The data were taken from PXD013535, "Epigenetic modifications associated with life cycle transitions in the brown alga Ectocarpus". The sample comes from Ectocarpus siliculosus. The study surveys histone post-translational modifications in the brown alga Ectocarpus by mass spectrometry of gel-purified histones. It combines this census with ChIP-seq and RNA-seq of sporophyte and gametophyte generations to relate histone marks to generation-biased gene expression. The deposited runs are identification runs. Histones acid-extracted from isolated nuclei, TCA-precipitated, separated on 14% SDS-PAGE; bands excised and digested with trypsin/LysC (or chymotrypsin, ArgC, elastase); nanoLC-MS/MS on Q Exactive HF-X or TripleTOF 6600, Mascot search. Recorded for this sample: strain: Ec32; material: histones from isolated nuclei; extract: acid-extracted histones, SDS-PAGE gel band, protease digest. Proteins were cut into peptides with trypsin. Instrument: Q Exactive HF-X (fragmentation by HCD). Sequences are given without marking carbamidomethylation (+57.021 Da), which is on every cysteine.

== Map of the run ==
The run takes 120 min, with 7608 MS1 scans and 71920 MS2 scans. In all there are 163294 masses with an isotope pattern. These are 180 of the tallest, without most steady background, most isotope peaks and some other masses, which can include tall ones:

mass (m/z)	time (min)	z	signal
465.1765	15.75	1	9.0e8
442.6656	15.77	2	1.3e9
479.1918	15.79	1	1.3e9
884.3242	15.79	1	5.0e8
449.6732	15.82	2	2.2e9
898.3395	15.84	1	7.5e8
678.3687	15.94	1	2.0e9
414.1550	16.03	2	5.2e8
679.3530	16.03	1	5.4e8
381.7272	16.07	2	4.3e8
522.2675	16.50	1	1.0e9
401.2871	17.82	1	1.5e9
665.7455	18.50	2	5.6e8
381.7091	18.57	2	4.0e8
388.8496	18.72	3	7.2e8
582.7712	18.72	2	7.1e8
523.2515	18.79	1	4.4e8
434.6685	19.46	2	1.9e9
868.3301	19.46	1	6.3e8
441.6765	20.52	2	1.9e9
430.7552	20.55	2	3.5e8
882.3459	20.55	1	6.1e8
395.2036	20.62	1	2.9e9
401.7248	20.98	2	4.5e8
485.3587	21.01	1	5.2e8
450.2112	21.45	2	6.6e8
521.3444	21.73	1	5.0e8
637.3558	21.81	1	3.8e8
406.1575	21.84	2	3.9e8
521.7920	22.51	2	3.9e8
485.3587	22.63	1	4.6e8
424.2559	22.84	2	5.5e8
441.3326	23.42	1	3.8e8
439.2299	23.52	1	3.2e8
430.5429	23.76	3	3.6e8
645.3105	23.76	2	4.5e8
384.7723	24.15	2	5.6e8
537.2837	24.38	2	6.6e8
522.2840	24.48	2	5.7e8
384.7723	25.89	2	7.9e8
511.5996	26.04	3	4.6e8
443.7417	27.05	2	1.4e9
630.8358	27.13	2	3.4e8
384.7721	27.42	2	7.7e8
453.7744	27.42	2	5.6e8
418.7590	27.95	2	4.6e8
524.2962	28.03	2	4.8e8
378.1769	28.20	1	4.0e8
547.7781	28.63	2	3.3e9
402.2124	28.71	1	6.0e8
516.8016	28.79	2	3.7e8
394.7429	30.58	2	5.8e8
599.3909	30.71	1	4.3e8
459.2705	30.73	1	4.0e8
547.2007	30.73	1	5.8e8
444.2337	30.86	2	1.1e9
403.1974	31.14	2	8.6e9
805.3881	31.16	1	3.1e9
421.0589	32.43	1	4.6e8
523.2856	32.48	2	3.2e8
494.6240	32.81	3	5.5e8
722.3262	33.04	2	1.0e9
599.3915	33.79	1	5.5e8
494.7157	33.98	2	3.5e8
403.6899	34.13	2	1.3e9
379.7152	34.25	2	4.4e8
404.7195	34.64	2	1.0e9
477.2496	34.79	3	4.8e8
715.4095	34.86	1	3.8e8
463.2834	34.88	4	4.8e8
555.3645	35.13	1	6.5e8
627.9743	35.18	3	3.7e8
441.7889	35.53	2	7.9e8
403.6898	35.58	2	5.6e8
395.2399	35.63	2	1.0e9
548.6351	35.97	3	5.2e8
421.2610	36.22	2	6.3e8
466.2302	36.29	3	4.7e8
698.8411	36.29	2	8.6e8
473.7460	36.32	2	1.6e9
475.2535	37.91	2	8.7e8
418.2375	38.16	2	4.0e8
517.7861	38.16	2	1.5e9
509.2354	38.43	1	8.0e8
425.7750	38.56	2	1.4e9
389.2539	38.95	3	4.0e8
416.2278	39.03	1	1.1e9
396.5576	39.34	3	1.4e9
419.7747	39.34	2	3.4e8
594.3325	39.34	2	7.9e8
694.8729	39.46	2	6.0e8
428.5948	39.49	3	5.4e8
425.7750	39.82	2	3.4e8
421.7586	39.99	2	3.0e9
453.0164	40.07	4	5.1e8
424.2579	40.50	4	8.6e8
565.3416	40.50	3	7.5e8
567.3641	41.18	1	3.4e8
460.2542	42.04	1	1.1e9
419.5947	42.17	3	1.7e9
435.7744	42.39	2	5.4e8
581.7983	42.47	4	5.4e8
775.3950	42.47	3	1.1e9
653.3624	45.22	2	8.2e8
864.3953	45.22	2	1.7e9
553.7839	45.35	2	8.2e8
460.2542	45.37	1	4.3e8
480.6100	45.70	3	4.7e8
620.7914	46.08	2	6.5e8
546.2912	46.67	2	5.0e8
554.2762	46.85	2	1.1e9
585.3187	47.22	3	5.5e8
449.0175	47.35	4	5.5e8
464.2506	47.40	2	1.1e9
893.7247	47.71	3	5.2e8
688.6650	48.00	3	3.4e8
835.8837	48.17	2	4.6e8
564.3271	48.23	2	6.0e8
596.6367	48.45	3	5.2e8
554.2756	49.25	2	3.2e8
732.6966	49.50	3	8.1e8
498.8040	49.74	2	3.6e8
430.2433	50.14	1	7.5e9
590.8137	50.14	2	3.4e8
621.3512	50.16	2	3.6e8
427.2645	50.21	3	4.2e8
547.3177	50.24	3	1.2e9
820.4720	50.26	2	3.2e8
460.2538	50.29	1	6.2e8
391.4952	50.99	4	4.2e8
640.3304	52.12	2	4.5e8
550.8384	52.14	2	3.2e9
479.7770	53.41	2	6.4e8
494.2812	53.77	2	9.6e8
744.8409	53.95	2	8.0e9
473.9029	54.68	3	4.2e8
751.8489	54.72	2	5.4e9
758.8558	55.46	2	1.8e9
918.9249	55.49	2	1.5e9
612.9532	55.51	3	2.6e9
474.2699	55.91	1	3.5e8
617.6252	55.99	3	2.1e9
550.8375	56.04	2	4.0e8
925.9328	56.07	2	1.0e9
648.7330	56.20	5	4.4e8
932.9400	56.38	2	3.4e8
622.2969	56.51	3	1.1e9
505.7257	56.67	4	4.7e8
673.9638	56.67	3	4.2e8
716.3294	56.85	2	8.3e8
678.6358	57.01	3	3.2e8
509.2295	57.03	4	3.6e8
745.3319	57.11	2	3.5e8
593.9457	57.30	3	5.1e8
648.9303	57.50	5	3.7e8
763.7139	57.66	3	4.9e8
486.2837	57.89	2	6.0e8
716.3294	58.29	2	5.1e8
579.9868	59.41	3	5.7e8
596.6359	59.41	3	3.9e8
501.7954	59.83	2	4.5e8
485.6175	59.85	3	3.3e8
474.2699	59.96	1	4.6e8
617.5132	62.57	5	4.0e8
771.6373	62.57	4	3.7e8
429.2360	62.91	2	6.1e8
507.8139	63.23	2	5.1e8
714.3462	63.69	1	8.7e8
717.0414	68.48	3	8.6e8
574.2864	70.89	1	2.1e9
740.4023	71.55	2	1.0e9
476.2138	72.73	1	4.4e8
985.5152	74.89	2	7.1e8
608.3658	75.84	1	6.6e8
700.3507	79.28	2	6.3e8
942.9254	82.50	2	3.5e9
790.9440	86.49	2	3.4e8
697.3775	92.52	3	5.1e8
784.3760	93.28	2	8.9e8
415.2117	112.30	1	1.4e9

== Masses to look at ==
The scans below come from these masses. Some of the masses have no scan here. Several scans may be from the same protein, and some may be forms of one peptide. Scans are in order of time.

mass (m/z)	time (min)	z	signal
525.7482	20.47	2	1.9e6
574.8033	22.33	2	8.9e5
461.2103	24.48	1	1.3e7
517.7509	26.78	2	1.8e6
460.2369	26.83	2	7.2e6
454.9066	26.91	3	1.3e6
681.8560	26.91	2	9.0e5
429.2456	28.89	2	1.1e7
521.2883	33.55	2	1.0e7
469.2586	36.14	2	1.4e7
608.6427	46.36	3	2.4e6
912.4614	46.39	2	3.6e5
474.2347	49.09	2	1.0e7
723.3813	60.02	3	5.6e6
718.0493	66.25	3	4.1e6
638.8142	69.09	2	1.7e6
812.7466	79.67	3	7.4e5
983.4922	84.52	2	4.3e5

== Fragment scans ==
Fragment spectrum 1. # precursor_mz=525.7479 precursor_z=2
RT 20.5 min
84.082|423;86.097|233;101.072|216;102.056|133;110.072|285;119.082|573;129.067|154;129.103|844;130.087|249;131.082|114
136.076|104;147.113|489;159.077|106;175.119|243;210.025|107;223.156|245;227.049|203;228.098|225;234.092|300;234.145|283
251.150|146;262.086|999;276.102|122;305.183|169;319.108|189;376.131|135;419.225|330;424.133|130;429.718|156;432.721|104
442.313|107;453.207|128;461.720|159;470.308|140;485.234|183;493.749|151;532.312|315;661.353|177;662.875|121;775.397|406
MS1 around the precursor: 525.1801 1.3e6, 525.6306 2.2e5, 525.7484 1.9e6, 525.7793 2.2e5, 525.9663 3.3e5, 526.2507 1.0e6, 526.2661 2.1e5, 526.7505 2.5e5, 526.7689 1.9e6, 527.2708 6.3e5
Interpreted peaks:
  147.113 y1 +K
  234.145 y2 +S
  305.183 y3 +A
  419.225 y4 +N
  532.312 y5 +I
  661.353 y6 +E
  775.397 y7 +N
  461.720 y8^2 +M(+15.99)
  129.067 b2 +GA
  276.102 b3 +M(+15.99)
  129.103 y1-18
  130.087 y1-17
  429.718 y8-64^2
  453.207 y8-17^2
  101.072 a2
  493.749 p-64^2
  84.082 immonium K-17
  86.097 immonium L/I
  102.056 immonium E
Top candidate: GAM(+15.99)NEINASK [0.99]
Source protein: Flagellar associated protein (Esi_0126_0019, D8LDT0)

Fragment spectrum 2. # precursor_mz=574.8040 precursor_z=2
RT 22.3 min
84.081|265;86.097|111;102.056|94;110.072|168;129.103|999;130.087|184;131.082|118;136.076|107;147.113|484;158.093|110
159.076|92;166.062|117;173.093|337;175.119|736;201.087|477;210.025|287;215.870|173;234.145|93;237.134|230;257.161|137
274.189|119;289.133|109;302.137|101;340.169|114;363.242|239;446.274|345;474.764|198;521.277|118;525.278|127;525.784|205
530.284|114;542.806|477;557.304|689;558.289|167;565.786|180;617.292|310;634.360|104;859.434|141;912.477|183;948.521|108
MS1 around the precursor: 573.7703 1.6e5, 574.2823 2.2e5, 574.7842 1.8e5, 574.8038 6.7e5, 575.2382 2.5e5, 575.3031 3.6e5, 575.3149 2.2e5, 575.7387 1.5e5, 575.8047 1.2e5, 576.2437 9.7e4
Interpreted peaks:
  147.113 y1 +K
  521.277 y4 +M(+15.99)QV
  634.360 y5 +I
  948.521 y8 +ADK
  474.764 y8^2
  201.087 b2 +AE
  129.103 y1-18
  130.087 y1-17
  530.284 y9-18^2
  173.093 a2
  542.806 p-64^2
  84.081 immonium K-17
  86.097 immonium L/I
  102.056 immonium E
Top candidate: AEADKIM(+15.99)QVK [0.65]
Source protein: Flagellar associated protein (Esi_0126_0019, D8LDT0), if the peptide is right

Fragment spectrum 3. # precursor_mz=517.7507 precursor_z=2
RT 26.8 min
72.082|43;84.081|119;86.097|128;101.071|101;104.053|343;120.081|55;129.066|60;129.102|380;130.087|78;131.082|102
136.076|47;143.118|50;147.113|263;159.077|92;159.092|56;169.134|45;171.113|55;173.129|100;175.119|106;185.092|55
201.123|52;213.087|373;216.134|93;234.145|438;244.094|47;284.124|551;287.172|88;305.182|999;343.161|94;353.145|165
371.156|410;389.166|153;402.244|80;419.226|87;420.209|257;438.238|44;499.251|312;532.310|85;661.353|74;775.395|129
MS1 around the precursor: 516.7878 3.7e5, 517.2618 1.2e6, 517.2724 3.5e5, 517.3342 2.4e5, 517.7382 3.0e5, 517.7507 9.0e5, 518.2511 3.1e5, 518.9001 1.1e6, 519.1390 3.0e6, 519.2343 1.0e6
Relative to scan 1, this peptide measures about 15.99 Da lighter. Recurring here: that scan's b2, y1, y2, y3, y4, y5, y6 and y7.
Interpreted peaks:
  147.113 y1 +K
  234.145 y2 +S
  305.182 y3 +A
  419.226 y4 +N
  532.310 y5 +I
  661.353 y6 +E
  775.395 y7 +N
  129.066 b2 +GA
  129.102 y1-18
  130.087 y1-17
  216.134 y2-18
  287.172 y3-18
  101.071 a2
  131.082 internal AS-28
  159.077 internal AS
  244.094 internal NE
  84.081 immonium K-17
  86.097 immonium L/I
  104.053 immonium M
Top candidate: GAMNEINASK [0.99]
Source protein: Flagellar associated protein (Esi_0126_0019, D8LDT0)

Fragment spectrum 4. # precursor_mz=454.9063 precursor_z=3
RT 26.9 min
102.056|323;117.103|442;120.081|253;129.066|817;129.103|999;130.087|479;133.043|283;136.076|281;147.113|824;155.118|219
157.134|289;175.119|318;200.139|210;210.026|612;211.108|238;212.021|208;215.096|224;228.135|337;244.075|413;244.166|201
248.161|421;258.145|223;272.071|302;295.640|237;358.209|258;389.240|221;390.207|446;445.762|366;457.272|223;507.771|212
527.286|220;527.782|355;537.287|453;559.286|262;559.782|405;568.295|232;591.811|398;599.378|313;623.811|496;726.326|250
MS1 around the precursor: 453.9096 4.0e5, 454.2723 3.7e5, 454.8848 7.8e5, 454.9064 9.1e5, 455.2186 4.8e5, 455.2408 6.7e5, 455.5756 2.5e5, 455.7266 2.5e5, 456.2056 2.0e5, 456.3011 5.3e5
Interpreted peaks:
  147.113 y1 +K
  248.161 y2 +T
  390.207 y6^2
  568.295 y9^2 +QLD
  228.135 b2 +VQ
  129.103 y1-18
  130.087 y1-17
  358.209 y6-64^2
  559.286 y9-18^2
  559.782 y9-17^2
  623.811 y10-17^2
  211.108 b2-17
  200.139 a2
  102.056 immonium E
Top candidate: VQQLDVRM(+15.99)ETK [0.90]
Source protein: Flagellar associated protein (Esi_0126_0019, D8LDT0)

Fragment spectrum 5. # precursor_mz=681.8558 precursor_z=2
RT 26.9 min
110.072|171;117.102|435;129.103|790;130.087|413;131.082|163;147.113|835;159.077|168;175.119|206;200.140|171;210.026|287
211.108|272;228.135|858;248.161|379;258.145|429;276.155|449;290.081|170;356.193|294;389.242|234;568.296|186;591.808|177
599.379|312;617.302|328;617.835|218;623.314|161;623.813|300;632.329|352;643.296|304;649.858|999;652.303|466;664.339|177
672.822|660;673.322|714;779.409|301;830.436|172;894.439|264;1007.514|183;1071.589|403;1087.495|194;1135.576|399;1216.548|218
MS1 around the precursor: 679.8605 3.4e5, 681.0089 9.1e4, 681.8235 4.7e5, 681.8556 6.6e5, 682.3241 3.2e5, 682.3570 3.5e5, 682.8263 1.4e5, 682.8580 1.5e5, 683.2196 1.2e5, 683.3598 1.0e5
The same neutral mass as scan 4, in a different charge state and at about the same time. The peaks in common include scan 4's b2, y1, y2 and y9^2.
Interpreted peaks:
  147.113 y1 +K
  248.161 y2 +T
  779.409 y6
  894.439 y7 +D
  1007.514 y8 +L
  1135.576 y9 +Q
  568.296 y9^2
  632.329 y10^2 +Q
  228.135 b2 +VQ
  356.193 b3 +Q
  129.103 y1-18
  130.087 y1-17
  830.436 y7-64
  623.314 y10-18^2
  623.813 y10-17^2
  211.108 b2-17
  200.140 a2
  649.858 p-64^2
Top candidate: VQQLDVRM(+15.99)ETK [0.99]
Source protein: Flagellar associated protein (Esi_0126_0019, D8LDT0)

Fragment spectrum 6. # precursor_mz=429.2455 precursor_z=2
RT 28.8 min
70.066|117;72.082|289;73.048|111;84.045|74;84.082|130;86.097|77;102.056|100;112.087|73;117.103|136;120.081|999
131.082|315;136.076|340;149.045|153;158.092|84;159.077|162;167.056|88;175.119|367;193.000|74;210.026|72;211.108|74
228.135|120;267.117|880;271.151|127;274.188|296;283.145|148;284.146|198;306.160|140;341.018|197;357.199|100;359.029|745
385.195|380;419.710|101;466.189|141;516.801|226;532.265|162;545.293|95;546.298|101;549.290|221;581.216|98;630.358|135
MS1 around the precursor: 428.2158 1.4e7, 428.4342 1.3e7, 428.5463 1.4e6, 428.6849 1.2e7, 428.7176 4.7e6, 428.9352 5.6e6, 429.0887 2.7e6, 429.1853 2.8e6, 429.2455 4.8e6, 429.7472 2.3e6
Relative to scan 5, the neutral mass is about 505.22 Da lighter. Shared peaks include scan 5's b2. Moved by the same mass: that scan's y6 to 274.188 (y2 here), y9 to 630.358 (y5 here).
Interpreted peaks:
  175.119 y1 +R
  274.188 y2 +V
  630.358 y5 +QLD
  228.135 b2 +VQ
  158.092 y1-17
  211.108 b2-17
  72.082 immonium V
  84.045 immonium Q-17
  86.097 immonium L/I
  112.087 immonium R-17
Top candidate: VQQLDVR [0.80]; VQENLVR [0.10]
More than one sequence is compatible with the scan.
Source protein: Flagellar associated protein (Esi_0126_0019, D8LDT0), if the peptide is right

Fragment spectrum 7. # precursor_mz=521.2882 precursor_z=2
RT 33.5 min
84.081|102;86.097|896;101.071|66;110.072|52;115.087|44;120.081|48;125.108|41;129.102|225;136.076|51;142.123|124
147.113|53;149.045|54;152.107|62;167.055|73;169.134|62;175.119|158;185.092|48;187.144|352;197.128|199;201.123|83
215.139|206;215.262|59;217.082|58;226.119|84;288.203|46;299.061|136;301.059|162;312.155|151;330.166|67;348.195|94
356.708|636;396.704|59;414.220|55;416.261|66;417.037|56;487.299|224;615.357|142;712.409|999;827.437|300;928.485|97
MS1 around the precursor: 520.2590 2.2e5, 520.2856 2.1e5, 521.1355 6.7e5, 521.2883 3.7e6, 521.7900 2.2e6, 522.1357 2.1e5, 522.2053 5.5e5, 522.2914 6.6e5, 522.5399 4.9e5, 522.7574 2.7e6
Interpreted peaks:
  175.119 y1 +R
  288.203 y2 +I
  416.261 y3 +Q
  487.299 y4 +A
  615.357 y5 +Q
  712.409 y6 +P
  356.708 y6^2
  827.437 y7 +D
  414.220 y7^2
  928.485 y8 +T
  215.139 b2 +LT
  330.166 b3 +D
  348.195 y6-17^2
  197.128 b2-18
  312.155 b3-18
  187.144 a2
  217.082 internal TD
  226.119 internal PQ
  86.097 immonium L/I
  101.071 immonium Q
Top candidate: LTDPQAQIR [0.99]
Source protein: Flagellar associated protein (Esi_0126_0019, D8LDT0)

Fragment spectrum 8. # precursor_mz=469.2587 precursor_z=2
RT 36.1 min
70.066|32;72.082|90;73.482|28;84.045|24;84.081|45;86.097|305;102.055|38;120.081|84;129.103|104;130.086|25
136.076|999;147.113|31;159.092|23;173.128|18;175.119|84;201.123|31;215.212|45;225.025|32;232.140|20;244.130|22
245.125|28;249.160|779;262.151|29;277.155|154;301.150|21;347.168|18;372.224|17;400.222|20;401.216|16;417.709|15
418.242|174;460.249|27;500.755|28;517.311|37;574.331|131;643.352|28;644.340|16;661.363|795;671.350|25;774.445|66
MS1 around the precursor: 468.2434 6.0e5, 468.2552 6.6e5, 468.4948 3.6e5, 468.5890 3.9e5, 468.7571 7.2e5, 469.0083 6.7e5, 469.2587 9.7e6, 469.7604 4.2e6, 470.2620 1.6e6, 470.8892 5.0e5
Interpreted peaks:
  175.119 y1 +R
  262.151 y2 +S
  418.242 y4 +GV
  517.311 y5 +V
  574.331 y6 +G
  661.363 y7 +S
  774.445 y8 +L
  277.155 b2 +YL
  245.125 y2-17
  401.216 y4-17
  643.352 y7-18
  644.340 y7-17
  249.160 a2
  460.249 p-18^2
  173.128 internal LS-28
  201.123 internal LS
  244.130 internal SGV
  301.150 internal SGVG
  72.082 immonium V
  86.097 immonium L/I
  136.076 immonium Y
Top candidate: YLSGVGVSR [0.99]
Source protein: Flagellar associated protein (Esi_0126_0019, D8LDT0)

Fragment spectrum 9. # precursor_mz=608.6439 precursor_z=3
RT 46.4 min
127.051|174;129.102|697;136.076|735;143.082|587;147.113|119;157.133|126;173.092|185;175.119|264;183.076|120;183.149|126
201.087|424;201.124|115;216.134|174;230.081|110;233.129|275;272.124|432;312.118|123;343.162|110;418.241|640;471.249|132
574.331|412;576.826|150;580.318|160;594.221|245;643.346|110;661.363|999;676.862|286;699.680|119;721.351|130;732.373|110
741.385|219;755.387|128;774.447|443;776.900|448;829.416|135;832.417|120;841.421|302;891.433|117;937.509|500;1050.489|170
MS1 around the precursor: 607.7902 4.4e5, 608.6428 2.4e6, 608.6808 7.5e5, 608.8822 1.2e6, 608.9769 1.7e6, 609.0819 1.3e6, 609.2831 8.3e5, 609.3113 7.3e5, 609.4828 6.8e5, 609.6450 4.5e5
Compared with scan 8, the neutral mass is about 886.41 Da heavier. Shared peaks include scan 8's y1, y4, y6, y7 and y8.
Interpreted peaks:
  175.119 y1 +R
  418.241 y4 +GVS
  574.331 y6 +GV
  661.363 y7 +S
  774.447 y8 +L
  937.509 y9 +Y
  576.826 y11^2 +SK
  676.862 y13^2 +AE
  741.385 y14^2 +E
  776.900 y15^2 +A
  841.421 y16^2 +E
  143.082 b2 +AA
  272.124 b3 +E
  343.162 b4 +A
  643.346 y7-18
  732.373 y14-18^2
  832.417 y16-18^2
  173.092 internal AE-28
  183.076 internal AE-18
  201.087 internal AE
  201.124 internal LS
  216.134 internal SK
  136.076 immonium Y
Top candidate: AAEAEAESKYLSGVGVSR [0.99]
Source protein: Flagellar associated protein (Esi_0126_0019, D8LDT0)

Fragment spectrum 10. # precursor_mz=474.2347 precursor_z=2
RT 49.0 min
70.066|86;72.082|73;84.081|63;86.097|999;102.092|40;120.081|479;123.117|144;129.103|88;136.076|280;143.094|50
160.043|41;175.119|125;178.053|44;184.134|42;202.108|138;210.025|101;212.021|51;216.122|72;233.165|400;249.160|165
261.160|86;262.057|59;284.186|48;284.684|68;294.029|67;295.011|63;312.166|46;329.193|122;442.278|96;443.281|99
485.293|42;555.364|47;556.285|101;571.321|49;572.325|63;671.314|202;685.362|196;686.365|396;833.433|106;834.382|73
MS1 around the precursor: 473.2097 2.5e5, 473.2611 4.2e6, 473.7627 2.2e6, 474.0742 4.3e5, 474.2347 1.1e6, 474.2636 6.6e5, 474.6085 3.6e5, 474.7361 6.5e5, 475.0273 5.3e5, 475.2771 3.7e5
Interpreted peaks:
  175.119 y1 +R
  556.285 y4 +AFY
  671.314 y5 +D
  834.382 y6 +Y
  249.160 a2
  86.097 immonium L/I
  120.081 immonium F
  136.076 immonium Y
Top candidate: IYDAFYR [0.75]
Source protein: Flagellar associated protein (Esi_0126_0019, D8LDT0), if the peptide is right
Probable second peptide in the scan: LFNELGPR, charge 2, m/z 473.26; its peaks: b2 261.160, y3 329.193, y4 442.278, y5 571.321, y6 685.362

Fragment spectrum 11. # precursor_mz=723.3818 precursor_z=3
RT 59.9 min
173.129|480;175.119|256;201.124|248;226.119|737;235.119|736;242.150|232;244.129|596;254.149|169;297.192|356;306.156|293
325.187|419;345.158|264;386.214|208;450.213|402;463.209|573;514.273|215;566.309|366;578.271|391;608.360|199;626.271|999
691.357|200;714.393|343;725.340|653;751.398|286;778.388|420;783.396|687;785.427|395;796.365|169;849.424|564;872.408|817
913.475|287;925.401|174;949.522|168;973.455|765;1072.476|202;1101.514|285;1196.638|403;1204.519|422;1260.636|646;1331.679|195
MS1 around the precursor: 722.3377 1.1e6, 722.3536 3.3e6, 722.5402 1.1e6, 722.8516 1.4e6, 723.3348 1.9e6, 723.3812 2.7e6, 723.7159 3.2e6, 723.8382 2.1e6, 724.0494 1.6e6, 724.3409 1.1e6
Interpreted peaks:
  175.119 y1 +R
  450.213 y4 +GAM(+15.99)
  578.271 y5 +Q
  691.357 y6 +L
  778.388 y7 +S
  849.424 y8 +A
  1260.636 y12
  1331.679 y13 +A
  783.396 y15^2 +PH
  913.475 y17^2 +FL
  244.129 b3 +AAT
  386.214 y4-64
  514.273 y5-64
  714.393 y7-64
  785.427 y8-64
  1196.638 y12-64
  751.398 y15-64^2
  226.119 b3-18
  325.187 b4-18
  306.156 internal PHA
Top candidate: AATVFLPHAPQSVASLQGAM(+15.99)R [0.99]
Source protein: Flagellar associated protein (Esi_0126_0019, D8LDT0)

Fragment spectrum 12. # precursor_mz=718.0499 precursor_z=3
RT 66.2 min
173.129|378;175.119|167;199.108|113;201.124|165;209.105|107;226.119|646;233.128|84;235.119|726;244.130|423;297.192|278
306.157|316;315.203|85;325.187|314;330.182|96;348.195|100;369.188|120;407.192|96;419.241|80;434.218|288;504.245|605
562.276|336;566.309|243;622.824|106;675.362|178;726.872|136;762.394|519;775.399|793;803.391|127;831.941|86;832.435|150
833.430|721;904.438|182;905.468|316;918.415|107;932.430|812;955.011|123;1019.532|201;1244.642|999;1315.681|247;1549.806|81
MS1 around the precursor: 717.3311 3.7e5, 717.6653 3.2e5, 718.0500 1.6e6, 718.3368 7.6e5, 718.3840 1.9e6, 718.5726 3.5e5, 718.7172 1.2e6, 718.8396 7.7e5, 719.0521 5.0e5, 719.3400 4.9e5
Against scan 11, the neutral mass is about 16.00 Da lighter. Shared peaks include scan 11's b3 and y1. Moved by the same mass: scan 11's y4 to 434.218, y5 to 562.276, y6 to 675.362, y7 to 762.394, y8 to 833.430.
Interpreted peaks:
  175.119 y1 +R
  306.157 y2 +M
  434.218 y4 +GA
  562.276 y5 +Q
  675.362 y6 +L
  762.394 y7 +S
  833.430 y8 +A
  1019.532 y10 +SV
  1244.642 y12 +PQ
  622.824 y12^2
  1315.681 y13 +A
  726.872 y14^2 +H
  775.399 y15^2 +P
  831.941 y16^2 +L
  905.468 y17^2 +F
  955.011 y18^2 +V
  244.130 b3 +AAT
  226.119 b3-18
  325.187 b4-18
  173.129 internal TV-28
  201.124 internal TV
  209.105 internal HA
  235.119 internal PH
  419.241 internal LPHA
  832.435 y16^2 13C
Top candidate: AATVFLPHAPQSVASLQGAMR [0.99]
Source protein: Flagellar associated protein (Esi_0126_0019, D8LDT0)

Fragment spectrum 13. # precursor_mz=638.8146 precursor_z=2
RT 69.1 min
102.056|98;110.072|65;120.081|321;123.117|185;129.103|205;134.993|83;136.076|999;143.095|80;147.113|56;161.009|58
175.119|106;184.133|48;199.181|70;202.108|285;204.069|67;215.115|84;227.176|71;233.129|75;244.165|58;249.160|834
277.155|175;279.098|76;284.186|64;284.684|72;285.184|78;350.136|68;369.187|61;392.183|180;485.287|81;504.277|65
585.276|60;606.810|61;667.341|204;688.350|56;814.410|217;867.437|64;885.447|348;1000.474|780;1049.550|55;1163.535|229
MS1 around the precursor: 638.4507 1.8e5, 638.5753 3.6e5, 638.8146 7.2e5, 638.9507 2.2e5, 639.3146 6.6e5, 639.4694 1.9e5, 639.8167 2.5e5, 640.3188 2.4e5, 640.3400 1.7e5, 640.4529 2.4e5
Interpreted peaks:
  504.277 y4
  667.341 y5 +Y
  814.410 y6 +F
  885.447 y7 +A
  1000.474 y8 +D
  1163.535 y9 +Y
  277.155 b2 +IY
  392.183 b3 +D
  867.437 y7-18
  249.160 a2
  279.098 internal YD
  350.136 internal YDA
  120.081 immonium F
  136.076 immonium Y
Top candidate: IYDAFYRLTD [0.99]
Source protein: Flagellar associated protein (Esi_0126_0019, D8LDT0)

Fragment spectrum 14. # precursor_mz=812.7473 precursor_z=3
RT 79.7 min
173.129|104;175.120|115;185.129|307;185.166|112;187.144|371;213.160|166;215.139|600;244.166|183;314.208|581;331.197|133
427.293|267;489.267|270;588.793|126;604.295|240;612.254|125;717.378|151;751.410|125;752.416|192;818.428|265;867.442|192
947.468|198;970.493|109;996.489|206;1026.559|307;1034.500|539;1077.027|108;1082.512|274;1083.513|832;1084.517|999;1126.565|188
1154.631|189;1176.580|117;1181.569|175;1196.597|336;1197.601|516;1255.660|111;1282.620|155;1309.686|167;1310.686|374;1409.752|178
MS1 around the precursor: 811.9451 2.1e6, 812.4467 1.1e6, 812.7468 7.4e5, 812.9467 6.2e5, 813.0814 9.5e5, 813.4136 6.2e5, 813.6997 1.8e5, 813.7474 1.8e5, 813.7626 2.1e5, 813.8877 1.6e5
Interpreted peaks:
  244.166 y2 +PK
  331.197 y3 +S
  489.267 y5 +GT
  604.295 y6 +D
  717.378 y7 +I
  818.428 y8 +T
  947.468 y9 +E
  1034.500 y10 +S
  1181.569 y11 +F
  1282.620 y12 +T
  1077.027 y20^2
  1126.565 y21^2 +V
  185.129 b2 +AI
  1026.559 b10
  1255.660 b12 +QT
Top candidate: AIVDGLRDSVQTFSETIDGTSPK [0.99]
Source protein: Flagellar associated protein (Esi_0126_0019, D8LDT0)
Probable second peptide in the scan: TIVLISEDGSFLTAR, charge 2, m/z 811.45; its peaks: y1 175.120, b2 215.139, b3 314.208, b4 427.293, y7 751.410, y10 1082.512

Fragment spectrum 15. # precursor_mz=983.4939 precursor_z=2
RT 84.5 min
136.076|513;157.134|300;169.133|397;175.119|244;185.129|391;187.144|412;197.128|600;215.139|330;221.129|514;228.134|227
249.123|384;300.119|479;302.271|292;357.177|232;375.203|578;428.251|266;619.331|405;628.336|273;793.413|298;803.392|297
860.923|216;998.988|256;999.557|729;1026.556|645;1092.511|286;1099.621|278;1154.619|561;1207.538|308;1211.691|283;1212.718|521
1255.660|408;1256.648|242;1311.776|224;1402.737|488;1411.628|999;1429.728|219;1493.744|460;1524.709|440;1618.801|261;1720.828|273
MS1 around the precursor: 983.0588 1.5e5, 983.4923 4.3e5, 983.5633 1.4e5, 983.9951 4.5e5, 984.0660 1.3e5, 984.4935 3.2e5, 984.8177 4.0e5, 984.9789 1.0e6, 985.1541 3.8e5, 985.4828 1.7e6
Relative to scan 14, this peptide measures about 470.25 Da lighter. The peaks in common include that scan's b2, b10 and b12.
Interpreted peaks:
  185.129 b2 +AI
  1026.556 b10
  1154.619 b11 +Q
  1255.660 b12 +T
  628.336 b12^2
  1402.737 b13 +F
  1618.801 b15 +SE
  619.331 b12-18^2
  157.134 a2
Top candidate: AIVDGLRDSVQTFSETID [0.80]
Source protein: Flagellar associated protein (Esi_0126_0019, D8LDT0), if the peptide is right

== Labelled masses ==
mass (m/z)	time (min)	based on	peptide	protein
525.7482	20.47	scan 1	GAM(+15.99)NEINASK	Flagellar associated protein (D8LDT0)
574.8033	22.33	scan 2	AEADKIM(+15.99)QVK (uncertain)	Flagellar associated protein (D8LDT0), if the peptide is right
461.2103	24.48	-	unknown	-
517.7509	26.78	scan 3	GAMNEINASK	Flagellar associated protein (D8LDT0)
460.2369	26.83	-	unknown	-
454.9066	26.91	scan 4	VQQLDVRM(+15.99)ETK	Flagellar associated protein (D8LDT0)
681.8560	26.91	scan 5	VQQLDVRM(+15.99)ETK	Flagellar associated protein (D8LDT0)
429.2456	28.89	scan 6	VQQLDVR (uncertain)	Flagellar associated protein (D8LDT0), if the peptide is right
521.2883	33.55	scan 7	LTDPQAQIR	Flagellar associated protein (D8LDT0)
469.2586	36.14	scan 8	YLSGVGVSR	Flagellar associated protein (D8LDT0)
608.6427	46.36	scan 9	AAEAEAESKYLSGVGVSR	Flagellar associated protein (D8LDT0)
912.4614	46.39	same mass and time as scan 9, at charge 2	AAEAEAESKYLSGVGVSR	Flagellar associated protein (D8LDT0)
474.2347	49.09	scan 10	IYDAFYR (uncertain)	Flagellar associated protein (D8LDT0), if the peptide is right
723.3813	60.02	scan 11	AATVFLPHAPQSVASLQGAM(+15.99)R	Flagellar associated protein (D8LDT0)
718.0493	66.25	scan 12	AATVFLPHAPQSVASLQGAMR	Flagellar associated protein (D8LDT0)
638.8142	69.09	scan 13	IYDAFYRLTD	Flagellar associated protein (D8LDT0)
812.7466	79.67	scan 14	AIVDGLRDSVQTFSETIDGTSPK	Flagellar associated protein (D8LDT0)
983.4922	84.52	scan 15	AIVDGLRDSVQTFSETID (uncertain)	Flagellar associated protein (D8LDT0), if the peptide is right

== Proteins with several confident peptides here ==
- Scans 1, 3, 4, 5, 7, 8, 9, 11, 12, 13 and 14: 8 peptides of Flagellar associated protein (Esi_0126_0019, D8LDT0). These scans cover residues 119-129, 151-166, 227-236, 256-273, 277-299 and 323-343 of its 364 residues. Scans 2, 6, 10 and 15 may belong here too.